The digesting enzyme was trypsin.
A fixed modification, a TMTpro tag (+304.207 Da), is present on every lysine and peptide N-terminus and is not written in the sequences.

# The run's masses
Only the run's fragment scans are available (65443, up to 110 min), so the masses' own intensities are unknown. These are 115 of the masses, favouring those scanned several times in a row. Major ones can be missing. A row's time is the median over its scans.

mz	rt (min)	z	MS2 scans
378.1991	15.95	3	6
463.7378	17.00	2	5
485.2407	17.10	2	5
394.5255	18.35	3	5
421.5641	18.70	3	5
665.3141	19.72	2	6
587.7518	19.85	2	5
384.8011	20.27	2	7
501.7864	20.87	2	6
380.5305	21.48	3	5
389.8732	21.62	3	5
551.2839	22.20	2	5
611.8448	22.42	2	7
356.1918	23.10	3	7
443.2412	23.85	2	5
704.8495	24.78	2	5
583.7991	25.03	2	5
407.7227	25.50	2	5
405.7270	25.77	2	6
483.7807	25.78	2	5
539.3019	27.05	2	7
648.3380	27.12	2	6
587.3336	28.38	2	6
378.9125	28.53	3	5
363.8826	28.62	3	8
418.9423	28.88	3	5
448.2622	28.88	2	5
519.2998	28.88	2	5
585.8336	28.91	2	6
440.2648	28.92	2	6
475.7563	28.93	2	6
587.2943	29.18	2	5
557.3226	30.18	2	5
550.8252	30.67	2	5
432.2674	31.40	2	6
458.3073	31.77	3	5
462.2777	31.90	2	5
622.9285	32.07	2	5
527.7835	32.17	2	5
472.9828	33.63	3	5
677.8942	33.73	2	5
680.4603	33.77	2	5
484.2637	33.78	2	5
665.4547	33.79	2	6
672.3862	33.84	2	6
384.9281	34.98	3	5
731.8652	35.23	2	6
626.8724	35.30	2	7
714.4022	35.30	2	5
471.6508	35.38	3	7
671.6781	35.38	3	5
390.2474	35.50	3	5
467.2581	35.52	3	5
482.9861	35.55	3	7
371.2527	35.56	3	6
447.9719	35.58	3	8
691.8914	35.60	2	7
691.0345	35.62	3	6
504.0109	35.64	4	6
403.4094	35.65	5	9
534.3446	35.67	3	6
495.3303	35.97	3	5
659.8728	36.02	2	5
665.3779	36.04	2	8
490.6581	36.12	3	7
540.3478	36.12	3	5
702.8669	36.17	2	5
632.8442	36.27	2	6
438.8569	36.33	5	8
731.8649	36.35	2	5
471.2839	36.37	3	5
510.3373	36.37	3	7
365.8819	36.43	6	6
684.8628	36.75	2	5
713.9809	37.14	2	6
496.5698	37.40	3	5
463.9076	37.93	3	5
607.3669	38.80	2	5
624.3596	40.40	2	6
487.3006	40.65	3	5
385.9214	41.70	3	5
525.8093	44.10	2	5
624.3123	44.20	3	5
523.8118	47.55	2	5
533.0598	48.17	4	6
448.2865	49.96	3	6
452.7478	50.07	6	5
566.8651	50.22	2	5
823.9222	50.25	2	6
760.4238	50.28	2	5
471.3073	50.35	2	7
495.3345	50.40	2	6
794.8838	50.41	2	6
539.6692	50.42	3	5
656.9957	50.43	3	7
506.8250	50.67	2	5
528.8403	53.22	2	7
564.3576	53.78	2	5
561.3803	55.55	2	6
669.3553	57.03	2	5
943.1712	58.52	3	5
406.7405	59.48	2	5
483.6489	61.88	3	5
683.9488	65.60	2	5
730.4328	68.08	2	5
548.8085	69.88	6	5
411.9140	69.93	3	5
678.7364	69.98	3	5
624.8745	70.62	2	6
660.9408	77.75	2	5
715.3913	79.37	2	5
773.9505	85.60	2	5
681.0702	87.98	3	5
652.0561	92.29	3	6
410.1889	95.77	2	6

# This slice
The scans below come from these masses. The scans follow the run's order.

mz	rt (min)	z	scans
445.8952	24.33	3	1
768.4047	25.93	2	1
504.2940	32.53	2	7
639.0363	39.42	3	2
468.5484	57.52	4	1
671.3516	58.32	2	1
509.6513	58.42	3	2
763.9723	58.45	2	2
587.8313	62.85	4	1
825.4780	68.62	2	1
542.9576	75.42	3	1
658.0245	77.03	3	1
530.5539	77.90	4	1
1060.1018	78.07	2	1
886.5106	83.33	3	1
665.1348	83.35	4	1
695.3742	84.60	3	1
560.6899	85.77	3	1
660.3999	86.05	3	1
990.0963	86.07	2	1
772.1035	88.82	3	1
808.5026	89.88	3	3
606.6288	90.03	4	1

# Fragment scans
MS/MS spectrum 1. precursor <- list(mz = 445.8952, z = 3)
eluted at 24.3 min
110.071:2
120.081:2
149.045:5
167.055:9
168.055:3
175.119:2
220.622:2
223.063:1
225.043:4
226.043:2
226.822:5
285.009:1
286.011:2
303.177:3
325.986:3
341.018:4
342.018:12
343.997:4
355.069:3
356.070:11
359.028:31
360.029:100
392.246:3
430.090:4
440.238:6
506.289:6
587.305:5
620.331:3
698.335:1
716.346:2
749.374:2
Potential peptides:
1) SNNEFHQR: 99%
Matched peaks:
110.071: immonium H
120.081: immonium F
175.119: y1
220.622: y3^2
303.177: y2
392.246: b1
440.238: y3
506.289: b2
587.305: y4
620.331: b3
698.335: y5-H2O
716.346: y5
749.374: b4

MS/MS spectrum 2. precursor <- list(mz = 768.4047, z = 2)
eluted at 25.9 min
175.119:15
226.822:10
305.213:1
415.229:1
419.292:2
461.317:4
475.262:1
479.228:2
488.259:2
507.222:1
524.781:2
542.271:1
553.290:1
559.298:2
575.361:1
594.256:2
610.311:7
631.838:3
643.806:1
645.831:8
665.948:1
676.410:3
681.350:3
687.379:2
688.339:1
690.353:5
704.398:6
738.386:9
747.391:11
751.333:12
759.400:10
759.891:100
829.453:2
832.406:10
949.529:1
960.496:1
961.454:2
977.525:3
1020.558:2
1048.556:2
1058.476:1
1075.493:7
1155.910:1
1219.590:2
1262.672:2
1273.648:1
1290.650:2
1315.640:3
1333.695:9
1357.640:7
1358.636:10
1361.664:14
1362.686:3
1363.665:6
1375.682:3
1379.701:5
Potential peptides:
1) RNEAAMAGGGAAR: 99%
Matched peaks:
175.119: y1
305.213: tag ion
461.317: b1
488.259: y6
524.781: b7^2
542.271: y7-NH3
553.290: b8^2
559.298: y7
575.361: b2
610.311: b10^2
645.831: b11^2
676.410: a3
681.350: b12^2
687.379: b3-NH3
704.398: b3
759.400: prec-H2O^2
759.891: prec-NH3^2
829.453: b5-NH3
832.406: y10
960.496: b6-NH3
961.454: y11
977.525: b6
1020.558: a7
1048.556: b7
1058.476: y12-NH3
1075.493: y12
1273.648: b11-NH3
1290.650: b11

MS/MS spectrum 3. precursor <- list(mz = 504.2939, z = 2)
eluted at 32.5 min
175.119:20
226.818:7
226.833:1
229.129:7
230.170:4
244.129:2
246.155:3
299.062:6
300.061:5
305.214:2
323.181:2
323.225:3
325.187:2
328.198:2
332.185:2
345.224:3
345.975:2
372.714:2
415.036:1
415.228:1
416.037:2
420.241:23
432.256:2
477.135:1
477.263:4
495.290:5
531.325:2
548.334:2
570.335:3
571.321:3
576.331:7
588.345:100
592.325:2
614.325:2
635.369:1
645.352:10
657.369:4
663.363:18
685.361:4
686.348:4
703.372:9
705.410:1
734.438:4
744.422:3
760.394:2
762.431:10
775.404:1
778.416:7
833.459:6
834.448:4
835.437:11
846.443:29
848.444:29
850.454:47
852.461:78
Potential peptides:
1) DGVSVAR: 99%
Matched peaks:
175.119: y1
229.129: y2-NH3
244.129: GVS internal
246.155: y2
305.214: tag ion
328.198: y3-NH3
345.224: y3
415.228: y4-NH3
420.241: b1
432.256: y4
477.263: b2
495.290: prec-H2O^2
531.325: y5
548.334: a3
570.335: y6-H2O
571.321: y6-NH3
576.331: b3
588.345: y6
635.369: a4
645.352: b4-H2O
663.363: b4
734.438: a5
744.422: b5-H2O
762.431: b5

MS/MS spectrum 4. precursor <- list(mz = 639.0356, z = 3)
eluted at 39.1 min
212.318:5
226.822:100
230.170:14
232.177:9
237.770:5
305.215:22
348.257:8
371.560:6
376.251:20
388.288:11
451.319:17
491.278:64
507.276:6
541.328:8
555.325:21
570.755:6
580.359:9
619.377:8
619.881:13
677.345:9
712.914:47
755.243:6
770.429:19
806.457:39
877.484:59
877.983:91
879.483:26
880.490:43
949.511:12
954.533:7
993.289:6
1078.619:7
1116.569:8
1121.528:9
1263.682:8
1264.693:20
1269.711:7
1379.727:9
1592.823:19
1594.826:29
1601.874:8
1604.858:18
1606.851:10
Potential peptides:
1) AN(deam)GEKPEEK: 99%
Matched peaks:
305.215: tag ion
348.257: a1
376.251: b1
451.319: y1
491.278: b2
555.325: b5^2
580.359: y2
619.377: GEK internal
619.881: y5^2
677.345: b4
712.914: y7^2
770.429: y8^2
806.457: y4

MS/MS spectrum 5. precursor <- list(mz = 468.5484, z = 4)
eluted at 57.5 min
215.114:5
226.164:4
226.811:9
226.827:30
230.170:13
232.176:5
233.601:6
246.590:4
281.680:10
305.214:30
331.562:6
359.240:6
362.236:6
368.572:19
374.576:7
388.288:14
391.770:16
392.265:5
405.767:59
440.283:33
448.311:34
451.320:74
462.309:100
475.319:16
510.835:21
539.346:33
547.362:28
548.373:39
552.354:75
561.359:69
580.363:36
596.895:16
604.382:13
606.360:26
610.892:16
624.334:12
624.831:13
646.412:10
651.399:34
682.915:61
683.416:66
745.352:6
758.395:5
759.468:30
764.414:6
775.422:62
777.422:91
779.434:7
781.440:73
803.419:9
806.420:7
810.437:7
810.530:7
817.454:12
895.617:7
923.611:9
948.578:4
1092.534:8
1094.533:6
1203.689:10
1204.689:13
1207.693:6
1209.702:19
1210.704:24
Potential peptides:
1) RVLHLPTVAEK: 99%
Matched peaks:
226.164: y1^2
281.680: y2-H2O^2
305.214: tag ion
374.576: b7^3
405.767: b4^2
451.320: y1
462.309: b5^2
510.835: b6^2
552.354: b7-H2O^2
561.359: b7^2
580.363: y2
610.892: b8^2
646.412: b9^2
651.399: y3
810.530: b4
895.617: a5
923.611: b5

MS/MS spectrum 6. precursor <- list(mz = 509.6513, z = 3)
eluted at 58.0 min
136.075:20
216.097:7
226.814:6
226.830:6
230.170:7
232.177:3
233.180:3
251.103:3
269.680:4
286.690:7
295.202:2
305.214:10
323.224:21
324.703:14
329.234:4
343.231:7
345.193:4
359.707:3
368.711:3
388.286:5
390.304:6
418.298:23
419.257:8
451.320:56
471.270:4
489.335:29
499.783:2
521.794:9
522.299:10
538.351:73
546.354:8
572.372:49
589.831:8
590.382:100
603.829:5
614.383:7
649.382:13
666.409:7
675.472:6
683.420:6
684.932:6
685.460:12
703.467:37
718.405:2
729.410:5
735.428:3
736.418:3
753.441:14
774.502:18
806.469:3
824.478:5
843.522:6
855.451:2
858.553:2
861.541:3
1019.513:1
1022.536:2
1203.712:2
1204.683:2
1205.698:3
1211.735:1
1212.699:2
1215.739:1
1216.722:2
Potential peptides:
1) IATIASQSK: 99%
Matched peaks:
216.097: SQ internal
269.680: y2^2
305.214: tag ion
324.703: y3-H2O^2
368.711: y4-NH3^2
390.304: a1
418.298: b1
451.320: y1
489.335: b2
538.351: y2
572.372: b3-H2O
590.382: b3
649.382: y3-NH3
666.409: y3
675.472: a4
685.460: b4-H2O
703.467: b4
735.428: y4-H2O
736.418: y4-NH3
753.441: y4
774.502: b5
806.469: y5-H2O
824.478: y5
843.522: b6-H2O
861.541: b6

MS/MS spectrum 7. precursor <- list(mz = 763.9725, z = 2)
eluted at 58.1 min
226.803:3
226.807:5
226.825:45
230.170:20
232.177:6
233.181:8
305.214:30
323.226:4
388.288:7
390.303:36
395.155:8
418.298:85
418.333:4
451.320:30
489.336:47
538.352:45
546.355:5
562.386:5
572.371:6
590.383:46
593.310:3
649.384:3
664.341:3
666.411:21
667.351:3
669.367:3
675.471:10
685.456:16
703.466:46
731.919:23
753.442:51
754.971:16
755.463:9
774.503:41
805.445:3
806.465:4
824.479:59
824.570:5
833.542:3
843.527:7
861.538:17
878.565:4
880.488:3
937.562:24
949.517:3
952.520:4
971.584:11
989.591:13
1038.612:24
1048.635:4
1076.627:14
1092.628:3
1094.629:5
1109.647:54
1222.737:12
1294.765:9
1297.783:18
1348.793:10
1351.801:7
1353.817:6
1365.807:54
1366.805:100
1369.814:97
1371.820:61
The same neutral mass as scan 6, in a different charge state and at about the same time. The peaks in common include scan 6's b4, b5, b6, y1, y2, y3, y4 and y5.
Potential peptides:
1) IATIASQSK: 99%
Matched peaks:
305.214: tag ion
390.303: a1
418.298: b1
451.320: y1
489.336: b2
538.352: y2
562.386: a3
572.371: b3-H2O
590.383: b3
649.384: y3-NH3
666.411: y3
675.471: a4
685.456: b4-H2O
703.466: b4
753.442: y4
754.971: prec-H2O^2
755.463: prec-NH3^2
774.503: b5
806.465: y5-H2O
824.479: y5
833.542: a6
843.527: b6-H2O
861.538: b6
937.562: y6
971.584: b7-H2O
989.591: b7
1038.612: y7
1048.635: a8
1076.627: b8
1092.628: y8-NH3
1109.647: y8

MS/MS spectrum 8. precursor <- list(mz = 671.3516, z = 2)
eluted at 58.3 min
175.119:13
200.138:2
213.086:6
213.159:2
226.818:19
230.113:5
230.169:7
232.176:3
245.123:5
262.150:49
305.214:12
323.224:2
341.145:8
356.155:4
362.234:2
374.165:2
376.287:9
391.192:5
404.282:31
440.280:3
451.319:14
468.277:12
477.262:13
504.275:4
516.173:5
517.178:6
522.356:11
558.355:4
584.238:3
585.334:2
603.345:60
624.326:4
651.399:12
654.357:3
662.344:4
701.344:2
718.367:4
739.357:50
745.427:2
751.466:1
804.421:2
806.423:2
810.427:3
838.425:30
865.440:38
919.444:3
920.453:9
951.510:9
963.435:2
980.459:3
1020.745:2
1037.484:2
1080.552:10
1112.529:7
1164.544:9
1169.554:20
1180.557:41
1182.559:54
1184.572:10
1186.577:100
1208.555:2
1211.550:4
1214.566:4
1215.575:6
Potential peptides:
1) GDFDVIESR: 99%
Matched peaks:
175.119: y1
213.159: VI internal
245.123: y2-NH3
262.150: y2
305.214: tag ion
362.234: b1
374.165: y3-NH3
391.192: y3
477.262: b2
504.275: y4
585.334: y5-H2O
603.345: y5
624.326: b3
662.344: prec-H2O^2
701.344: y6-NH3
718.367: y6
739.357: b4
810.427: a5
838.425: b5
865.440: y7
951.510: b6
963.435: y8-NH3
980.459: y8
1080.552: b7

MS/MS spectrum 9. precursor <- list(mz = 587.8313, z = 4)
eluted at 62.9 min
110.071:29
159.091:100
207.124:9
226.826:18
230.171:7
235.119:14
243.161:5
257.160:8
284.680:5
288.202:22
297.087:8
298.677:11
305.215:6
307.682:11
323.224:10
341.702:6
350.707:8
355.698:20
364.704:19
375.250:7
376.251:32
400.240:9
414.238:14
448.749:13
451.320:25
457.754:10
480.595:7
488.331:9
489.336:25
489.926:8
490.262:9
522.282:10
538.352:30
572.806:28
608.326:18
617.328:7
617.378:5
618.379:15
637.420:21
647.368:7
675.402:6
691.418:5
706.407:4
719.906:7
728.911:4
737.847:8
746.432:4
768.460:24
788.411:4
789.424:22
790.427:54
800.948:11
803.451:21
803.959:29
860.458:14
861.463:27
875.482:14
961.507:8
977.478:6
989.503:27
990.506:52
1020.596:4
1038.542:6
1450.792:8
Potential peptides:
1) AHTNVSFTAPHLMVSK: 99%
Matched peaks:
110.071: immonium H
257.160: b2^2
298.677: b3-H2O^2
305.215: tag ion
307.682: b3^2
355.698: b4-H2O^2
364.704: b4^2
376.251: b1
414.238: b5^2
448.749: b6-H2O^2
451.320: y1
457.754: b6^2
489.926: b11^3
490.262: b11^3 iso1
522.282: b7-H2O^2
538.352: y2
572.806: b8-H2O^2
608.326: b9-H2O^2
617.328: b9^2
637.420: y3
768.460: y4

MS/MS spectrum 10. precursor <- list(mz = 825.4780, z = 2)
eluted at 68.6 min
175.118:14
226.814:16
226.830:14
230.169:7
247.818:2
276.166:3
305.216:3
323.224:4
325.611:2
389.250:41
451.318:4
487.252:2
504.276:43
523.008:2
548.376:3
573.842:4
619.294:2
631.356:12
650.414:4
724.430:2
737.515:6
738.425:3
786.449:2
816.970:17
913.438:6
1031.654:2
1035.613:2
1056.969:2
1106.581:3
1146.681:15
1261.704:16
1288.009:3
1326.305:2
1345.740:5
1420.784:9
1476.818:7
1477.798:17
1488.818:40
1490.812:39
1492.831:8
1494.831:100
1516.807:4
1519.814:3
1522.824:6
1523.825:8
Potential peptides:
1) KFFDDLTR: 99%
Matched peaks:
175.118: y1
276.166: y2
305.216: tag ion
389.250: y3
487.252: y4-NH3
504.276: y4
573.842: b4^2
631.356: b5^2
737.515: b1
738.425: b7^2
816.970: prec-NH3^2
913.438: y7
1031.654: b3
1146.681: b4
1261.704: b5

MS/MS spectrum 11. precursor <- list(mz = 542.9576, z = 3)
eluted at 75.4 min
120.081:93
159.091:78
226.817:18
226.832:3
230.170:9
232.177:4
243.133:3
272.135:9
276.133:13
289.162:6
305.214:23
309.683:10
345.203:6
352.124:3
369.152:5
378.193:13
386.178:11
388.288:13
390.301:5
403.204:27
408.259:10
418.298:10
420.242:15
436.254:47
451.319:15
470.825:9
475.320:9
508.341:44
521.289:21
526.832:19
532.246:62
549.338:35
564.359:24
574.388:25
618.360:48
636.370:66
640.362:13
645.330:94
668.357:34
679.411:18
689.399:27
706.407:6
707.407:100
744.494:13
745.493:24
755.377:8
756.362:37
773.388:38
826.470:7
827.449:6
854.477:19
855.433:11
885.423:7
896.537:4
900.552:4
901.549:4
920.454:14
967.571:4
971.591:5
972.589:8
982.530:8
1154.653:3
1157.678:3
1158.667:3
Potential peptides:
1) MLSAFQLENNR: 99%
Matched peaks:
120.081: immonium F
243.133: LE internal
272.135: y2-NH3
276.133: FQ internal
289.162: y2
305.214: tag ion
378.193: y6-H2O^2
386.178: y3-NH3
403.204: y3
408.259: a1
436.254: b1
532.246: y4
549.338: b2
618.360: b3-H2O
636.370: b3
645.330: y5
679.411: a4
689.399: b4-H2O
707.407: b4
755.377: y6-H2O
756.362: y6-NH3
773.388: y6
854.477: b5
920.454: y7
982.530: b6

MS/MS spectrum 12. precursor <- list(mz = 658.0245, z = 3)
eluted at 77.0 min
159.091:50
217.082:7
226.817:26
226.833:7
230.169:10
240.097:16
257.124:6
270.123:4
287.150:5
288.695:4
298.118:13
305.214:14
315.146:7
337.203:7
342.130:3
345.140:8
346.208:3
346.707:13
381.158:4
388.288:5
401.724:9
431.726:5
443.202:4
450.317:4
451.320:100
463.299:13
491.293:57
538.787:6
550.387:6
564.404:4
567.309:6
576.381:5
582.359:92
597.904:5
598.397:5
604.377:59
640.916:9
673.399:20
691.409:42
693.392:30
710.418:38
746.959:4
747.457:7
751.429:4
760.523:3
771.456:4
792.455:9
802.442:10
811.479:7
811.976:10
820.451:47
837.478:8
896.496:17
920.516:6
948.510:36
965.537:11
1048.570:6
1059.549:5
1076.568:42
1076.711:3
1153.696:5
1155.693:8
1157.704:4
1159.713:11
Potential peptides:
1) WISEQQWQMK: 99%
Matched peaks:
159.091: immonium W
217.082: SE internal
257.124: QQ internal
287.150: QW-CO internal
305.214: tag ion
315.146: QW internal
345.140: SEQ internal
443.202: QQW internal
451.320: y1
463.299: a1
491.293: b1
576.381: a2
582.359: y2
604.377: b2
673.399: b3-H2O
691.409: b3
693.392: y3-NH3
710.418: y3
792.455: a4
802.442: b4-H2O
820.451: b4
896.496: y4
920.516: a5
948.510: b5
1048.570: a6
1059.549: b6-NH3
1076.568: b6

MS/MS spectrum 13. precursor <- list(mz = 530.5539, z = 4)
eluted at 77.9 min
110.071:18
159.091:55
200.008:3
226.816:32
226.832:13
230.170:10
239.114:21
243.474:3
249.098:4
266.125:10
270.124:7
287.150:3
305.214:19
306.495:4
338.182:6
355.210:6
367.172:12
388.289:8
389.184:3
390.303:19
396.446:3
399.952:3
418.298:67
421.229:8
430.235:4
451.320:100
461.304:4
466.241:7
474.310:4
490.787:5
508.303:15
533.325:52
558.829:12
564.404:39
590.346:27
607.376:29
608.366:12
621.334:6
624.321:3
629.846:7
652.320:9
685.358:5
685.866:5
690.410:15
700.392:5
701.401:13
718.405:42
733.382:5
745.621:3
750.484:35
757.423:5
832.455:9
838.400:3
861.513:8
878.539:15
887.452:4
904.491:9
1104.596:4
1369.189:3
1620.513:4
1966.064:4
Potential peptides:
1) IDGQWVTHQWLK: 99%
Matched peaks:
110.071: immonium H
159.091: immonium W
239.114: TH internal
266.125: HQ internal
305.214: tag ion
338.182: VTH internal
367.172: THQ internal
390.303: a1
418.298: b1
451.320: y1
466.241: VTHQ internal
508.303: y5^2
533.325: b2
558.829: y6^2
564.404: y2
590.346: b3
608.366: y7^2
621.334: b8^2
685.358: b9^2
685.866: b9^2 iso1
690.410: a4
700.392: b4-H2O
701.401: y8^2
718.405: b4
750.484: y3
861.513: y4-NH3
878.539: y4
887.452: b5-NH3
904.491: b5
1104.596: b7

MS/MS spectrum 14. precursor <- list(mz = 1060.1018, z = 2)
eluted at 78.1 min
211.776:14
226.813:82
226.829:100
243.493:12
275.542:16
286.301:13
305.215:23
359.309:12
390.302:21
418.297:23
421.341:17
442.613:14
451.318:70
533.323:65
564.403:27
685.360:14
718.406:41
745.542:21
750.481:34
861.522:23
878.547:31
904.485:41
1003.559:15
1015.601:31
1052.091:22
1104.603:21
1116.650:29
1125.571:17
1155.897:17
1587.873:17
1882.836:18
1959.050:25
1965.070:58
Same neutral mass as scan 13, in a different charge state and at about the same time. The peaks in common include scan 13's b4, b5, b7, b9^2, y1, y2, y3 and y4.
Potential peptides:
1) IDGQWVTHQWLK: 99%
Matched peaks:
305.215: tag ion
390.302: a1
418.297: b1
451.318: y1
533.323: b2
564.403: y2
685.360: b9^2
718.406: b4
750.481: y3
861.522: y4-NH3
878.547: y4
904.485: b5
1003.559: b6
1015.601: y5
1104.603: b7
1116.650: y6

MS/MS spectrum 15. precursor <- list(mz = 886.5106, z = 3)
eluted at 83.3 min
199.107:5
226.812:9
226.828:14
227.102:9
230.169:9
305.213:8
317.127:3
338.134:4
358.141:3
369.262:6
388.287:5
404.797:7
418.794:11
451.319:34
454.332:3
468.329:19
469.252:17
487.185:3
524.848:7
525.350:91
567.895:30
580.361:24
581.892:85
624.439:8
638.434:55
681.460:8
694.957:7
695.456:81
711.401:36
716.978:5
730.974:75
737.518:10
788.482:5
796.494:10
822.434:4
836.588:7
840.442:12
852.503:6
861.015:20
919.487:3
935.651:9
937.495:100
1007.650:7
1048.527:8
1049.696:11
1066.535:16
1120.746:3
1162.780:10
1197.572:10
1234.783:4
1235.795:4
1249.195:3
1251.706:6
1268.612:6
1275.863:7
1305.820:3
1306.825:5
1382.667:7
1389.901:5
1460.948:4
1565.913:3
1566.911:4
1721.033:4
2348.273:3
Potential peptides:
1) KVVNIINAMEPEMEK: 99%
Matched peaks:
199.107: EP-CO internal
227.102: EP internal
305.213: tag ion
317.127: NAM internal
358.141: MEP internal
369.262: b1^2
418.794: b2^2
451.319: y1
468.329: b3^2
469.252: y5^2
487.185: MEPE internal
525.350: b4^2
580.361: y2
581.892: b5^2
638.434: b6^2
695.456: b7^2
711.401: y3
730.974: b8^2
737.518: b1
796.494: b9^2
822.434: y4-H2O
836.588: b2
840.442: y4
852.503: b10-NH3^2
861.015: b10^2
919.487: y5-H2O
935.651: b3
937.495: y5
1048.527: y6-H2O
1049.696: b4
1066.535: y6
1162.780: b5
1197.572: y7
1268.612: y8
1275.863: b6
1382.667: y9
1389.901: b7
1460.948: b8
1721.033: b10

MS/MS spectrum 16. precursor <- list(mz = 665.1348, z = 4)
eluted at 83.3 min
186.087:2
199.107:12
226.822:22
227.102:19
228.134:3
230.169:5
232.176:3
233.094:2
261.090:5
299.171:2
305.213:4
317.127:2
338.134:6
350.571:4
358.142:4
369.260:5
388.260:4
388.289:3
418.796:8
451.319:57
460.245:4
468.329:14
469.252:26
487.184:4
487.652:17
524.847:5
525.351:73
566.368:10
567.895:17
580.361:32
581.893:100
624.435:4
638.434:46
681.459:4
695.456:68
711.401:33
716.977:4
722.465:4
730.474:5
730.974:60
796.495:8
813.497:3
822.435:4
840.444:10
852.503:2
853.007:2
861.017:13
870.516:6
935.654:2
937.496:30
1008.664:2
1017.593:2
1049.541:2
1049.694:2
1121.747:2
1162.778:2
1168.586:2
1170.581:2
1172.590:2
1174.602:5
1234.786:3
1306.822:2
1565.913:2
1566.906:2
The same neutral mass as scan 15, at another charge and at about the same time. Recurring here: scan 15's b9^2, b10^2, y1, y2, y3, y4, y5 and y5^2.
Potential peptides:
1) KVVNIINAMEPEMEK: 99%
Matched peaks:
186.087: NA internal
199.107: EP-CO internal
227.102: EP internal
228.134: NI internal
233.094: ME-CO internal
261.090: ME internal
299.171: INA internal
305.213: tag ion
317.127: NAM internal
358.142: MEP internal
369.260: b1^2
418.796: b2^2
451.319: y1
460.245: y5-H2O^2
468.329: b3^2
469.252: y5^2
487.184: MEPE internal
525.351: b4^2
580.361: y2
581.893: b5^2
638.434: b6^2
695.456: b7^2
711.401: y3
722.465: b8-NH3^2
730.974: b8^2
796.495: b9^2
822.435: y4-H2O
840.444: y4
852.503: b10-NH3^2
853.007: b10-NH3^2 iso1
861.017: b10^2
935.654: b3
937.496: y5
1049.694: b4
1162.778: b5

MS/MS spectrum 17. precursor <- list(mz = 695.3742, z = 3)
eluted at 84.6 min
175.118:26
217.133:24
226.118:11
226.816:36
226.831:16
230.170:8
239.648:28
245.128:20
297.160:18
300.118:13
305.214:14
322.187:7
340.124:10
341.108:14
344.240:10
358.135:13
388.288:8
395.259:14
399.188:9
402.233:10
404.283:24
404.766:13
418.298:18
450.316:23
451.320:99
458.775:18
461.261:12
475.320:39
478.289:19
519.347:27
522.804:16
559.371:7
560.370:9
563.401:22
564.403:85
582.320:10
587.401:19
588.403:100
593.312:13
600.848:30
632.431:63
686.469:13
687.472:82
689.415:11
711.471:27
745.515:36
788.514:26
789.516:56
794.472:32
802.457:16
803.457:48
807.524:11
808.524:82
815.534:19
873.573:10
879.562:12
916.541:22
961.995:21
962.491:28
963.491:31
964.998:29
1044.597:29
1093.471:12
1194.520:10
Potential peptides:
1) LTLLQTWSEDDFRR: 98%
Matched peaks:
175.118: y1
239.648: y3^2
297.160: y4^2
305.214: tag ion
418.298: b1
461.261: y3-NH3
478.289: y3
519.347: b2
593.312: y4
632.431: b3
745.515: b4
873.573: b5
1093.471: y8-NH3
1194.520: y9-NH3

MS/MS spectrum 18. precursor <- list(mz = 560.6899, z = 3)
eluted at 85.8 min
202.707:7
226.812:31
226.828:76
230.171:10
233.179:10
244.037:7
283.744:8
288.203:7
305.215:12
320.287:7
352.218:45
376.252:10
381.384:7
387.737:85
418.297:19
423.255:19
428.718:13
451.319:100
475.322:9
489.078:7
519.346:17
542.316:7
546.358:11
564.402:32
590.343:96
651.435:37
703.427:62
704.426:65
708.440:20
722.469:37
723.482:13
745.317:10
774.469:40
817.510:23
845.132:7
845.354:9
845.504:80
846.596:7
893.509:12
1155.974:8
Potential peptides:
1) AVDIAALASLK: 99%
Matched peaks:
305.215: tag ion
376.252: b1
451.319: y1
475.322: b2
564.402: y2
590.343: b3
651.435: y3
703.427: b4
722.469: y4
774.469: b5
817.510: a6
845.504: b6

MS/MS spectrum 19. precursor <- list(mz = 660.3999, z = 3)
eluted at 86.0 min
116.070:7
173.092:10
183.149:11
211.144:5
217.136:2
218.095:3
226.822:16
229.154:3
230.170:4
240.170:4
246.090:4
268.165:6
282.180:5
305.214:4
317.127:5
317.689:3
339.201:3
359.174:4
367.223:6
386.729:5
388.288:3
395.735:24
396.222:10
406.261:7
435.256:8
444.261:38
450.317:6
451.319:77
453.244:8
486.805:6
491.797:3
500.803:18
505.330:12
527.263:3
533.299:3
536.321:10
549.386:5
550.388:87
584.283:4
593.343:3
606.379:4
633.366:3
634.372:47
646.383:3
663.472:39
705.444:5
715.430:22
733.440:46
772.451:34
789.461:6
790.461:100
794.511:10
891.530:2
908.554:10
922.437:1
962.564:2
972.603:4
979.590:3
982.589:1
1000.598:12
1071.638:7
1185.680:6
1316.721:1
Potential peptides:
1) TVEVGPLANMLVK: 99%
Matched peaks:
183.149: PL-CO internal
211.144: PL internal
218.095: NM-CO internal
246.090: NM internal
268.165: GPL internal
282.180: PLA internal
305.214: tag ion
317.127: ANM internal
339.201: GPLA internal
359.174: NML internal
396.222: PLAN internal
406.261: b1
451.319: y1
505.330: b2
527.263: PLANM internal
550.388: y2
606.379: a3
634.372: b3
663.472: y3
705.444: a4
715.430: b4-H2O
733.440: b4
772.451: b5-H2O
790.461: b5
794.511: y4
891.530: y5-NH3
908.554: y5
962.564: y6-NH3
972.603: a7
979.590: y6
982.589: b7-H2O
1000.598: b7
1071.638: b8
1185.680: b9
1316.721: b10

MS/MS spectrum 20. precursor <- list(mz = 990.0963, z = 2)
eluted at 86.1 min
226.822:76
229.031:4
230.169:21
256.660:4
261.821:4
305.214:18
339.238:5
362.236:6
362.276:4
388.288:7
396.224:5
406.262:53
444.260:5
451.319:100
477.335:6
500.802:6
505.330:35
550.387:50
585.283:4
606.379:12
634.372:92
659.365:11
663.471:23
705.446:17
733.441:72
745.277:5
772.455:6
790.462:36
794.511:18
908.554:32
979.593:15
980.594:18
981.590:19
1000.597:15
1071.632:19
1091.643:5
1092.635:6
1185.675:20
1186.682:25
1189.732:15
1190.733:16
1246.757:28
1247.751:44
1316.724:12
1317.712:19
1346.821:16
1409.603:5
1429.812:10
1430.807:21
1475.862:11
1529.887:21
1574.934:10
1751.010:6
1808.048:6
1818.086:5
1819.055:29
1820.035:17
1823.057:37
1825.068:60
Same neutral mass as scan 19, in a different charge state and at about the same time. The peaks in common include that scan's b9, b10, y1, y2, y3, y4, y5 and y6.
Potential peptides:
1) TVEVGPLANMLVK: 99%
Matched peaks:
305.214: tag ion
396.224: PLAN internal
406.262: b1
451.319: y1
477.335: a2
505.330: b2
550.387: y2
606.379: a3
634.372: b3
663.471: y3
705.446: a4
733.441: b4
772.455: b5-H2O
790.462: b5
794.511: y4
908.554: y5
979.593: y6
980.594: y6 iso1
981.590: prec-NH3^2
1000.597: b7
1071.632: b8
1185.675: b9
1186.682: b9 iso1
1189.732: y8
1190.733: y8 iso1
1246.757: y9
1316.724: b10
1429.812: b11

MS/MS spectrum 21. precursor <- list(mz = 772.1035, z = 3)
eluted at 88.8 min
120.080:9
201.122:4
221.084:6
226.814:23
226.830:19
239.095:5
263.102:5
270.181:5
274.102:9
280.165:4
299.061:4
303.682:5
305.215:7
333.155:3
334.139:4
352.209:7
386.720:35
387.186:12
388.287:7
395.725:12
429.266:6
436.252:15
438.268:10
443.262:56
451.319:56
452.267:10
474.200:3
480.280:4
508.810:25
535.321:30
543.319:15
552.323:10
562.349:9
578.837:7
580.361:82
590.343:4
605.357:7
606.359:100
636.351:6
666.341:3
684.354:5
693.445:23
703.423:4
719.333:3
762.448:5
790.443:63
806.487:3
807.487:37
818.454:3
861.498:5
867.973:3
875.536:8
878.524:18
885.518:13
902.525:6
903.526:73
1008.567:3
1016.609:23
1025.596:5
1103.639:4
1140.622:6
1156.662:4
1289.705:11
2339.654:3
Potential peptides:
1) MVAPSILSADFANLEK: 99%
Matched peaks:
120.080: immonium F
201.122: SI internal
263.102: DF internal
274.102: SAD internal
305.215: tag ion
333.155: FAN internal
334.139: ADF internal
387.186: LSAD internal
436.252: b1
451.319: y1
535.321: b2
562.349: y2-H2O
580.361: y2
606.359: b3
693.445: y3
762.448: a5
790.443: b5
807.487: y4
861.498: y5-NH3
875.536: a6
878.524: y5
885.518: b6-H2O
903.526: b6
1008.567: y6-NH3
1016.609: b7
1025.596: y6
1103.639: b8
1140.622: y7
1156.662: b9-H2O
1289.705: b10

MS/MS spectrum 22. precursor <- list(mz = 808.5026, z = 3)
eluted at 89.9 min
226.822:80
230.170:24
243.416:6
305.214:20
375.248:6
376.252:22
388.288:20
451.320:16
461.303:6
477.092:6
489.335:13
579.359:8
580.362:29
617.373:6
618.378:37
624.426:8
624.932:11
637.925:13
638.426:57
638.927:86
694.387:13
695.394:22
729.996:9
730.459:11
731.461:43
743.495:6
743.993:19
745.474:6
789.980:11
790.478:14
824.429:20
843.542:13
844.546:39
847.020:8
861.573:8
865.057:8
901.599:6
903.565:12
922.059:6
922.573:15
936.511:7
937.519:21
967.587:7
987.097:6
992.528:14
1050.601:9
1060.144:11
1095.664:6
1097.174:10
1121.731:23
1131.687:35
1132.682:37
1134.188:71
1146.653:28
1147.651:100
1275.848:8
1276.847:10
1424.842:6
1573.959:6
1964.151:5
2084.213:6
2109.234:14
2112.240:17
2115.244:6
Potential peptides:
1) ALELLKPLLEDEK: 99%
Matched peaks:
305.214: tag ion
376.252: b1
451.320: y1
489.335: b2
580.362: y2
618.378: b3
638.927: b6^2
695.394: y3
731.461: b4
743.993: b8^2
790.478: y8^2
824.429: y4
844.546: b5
847.020: y9^2
865.057: b10^2
903.565: y10^2
922.573: b11^2
937.519: y5
987.097: b12^2
1050.601: y6
1147.651: y7
1276.847: b6

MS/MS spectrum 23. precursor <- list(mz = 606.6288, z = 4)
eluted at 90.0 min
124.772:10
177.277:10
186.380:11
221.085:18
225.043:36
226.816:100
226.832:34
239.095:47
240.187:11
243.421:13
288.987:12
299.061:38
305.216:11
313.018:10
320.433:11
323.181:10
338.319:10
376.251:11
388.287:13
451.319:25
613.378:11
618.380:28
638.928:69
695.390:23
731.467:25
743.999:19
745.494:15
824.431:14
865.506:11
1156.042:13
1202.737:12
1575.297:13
The same neutral mass as scan 22, in a different charge state and at about the same time. The peaks in common include that scan's b1, b3, b4, b6^2, b8^2, y1, y3 and y4.
Potential peptides:
1) ALELLKPLLEDEK: 99%
Matched peaks:
305.216: tag ion
376.251: b1
451.319: y1
618.380: b3
638.928: b6^2
695.390: y3
731.467: b4
743.999: b8^2
824.431: y4

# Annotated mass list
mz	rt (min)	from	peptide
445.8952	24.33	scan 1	SNNEFHQR
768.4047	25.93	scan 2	RNEAAMAGGGAAR
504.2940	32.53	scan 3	DGVSVAR
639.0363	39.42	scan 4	AN(deam)GEKPEEK
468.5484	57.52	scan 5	RVLHLPTVAEK
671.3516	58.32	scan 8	GDFDVIESR
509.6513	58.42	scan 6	IATIASQSK
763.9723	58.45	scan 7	IATIASQSK
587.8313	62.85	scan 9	AHTNVSFTAPHLMVSK
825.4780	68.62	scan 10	KFFDDLTR
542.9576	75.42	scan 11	MLSAFQLENNR
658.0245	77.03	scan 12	WISEQQWQMK
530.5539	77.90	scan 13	IDGQWVTHQWLK
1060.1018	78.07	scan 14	IDGQWVTHQWLK
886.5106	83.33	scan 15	KVVNIINAMEPEMEK
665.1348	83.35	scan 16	KVVNIINAMEPEMEK
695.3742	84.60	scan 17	LTLLQTWSEDDFRR
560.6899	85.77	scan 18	AVDIAALASLK
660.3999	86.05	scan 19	TVEVGPLANMLVK
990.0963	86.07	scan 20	TVEVGPLANMLVK
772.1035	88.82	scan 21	MVAPSILSADFANLEK
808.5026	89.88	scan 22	ALELLKPLLEDEK
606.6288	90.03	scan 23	ALELLKPLLEDEK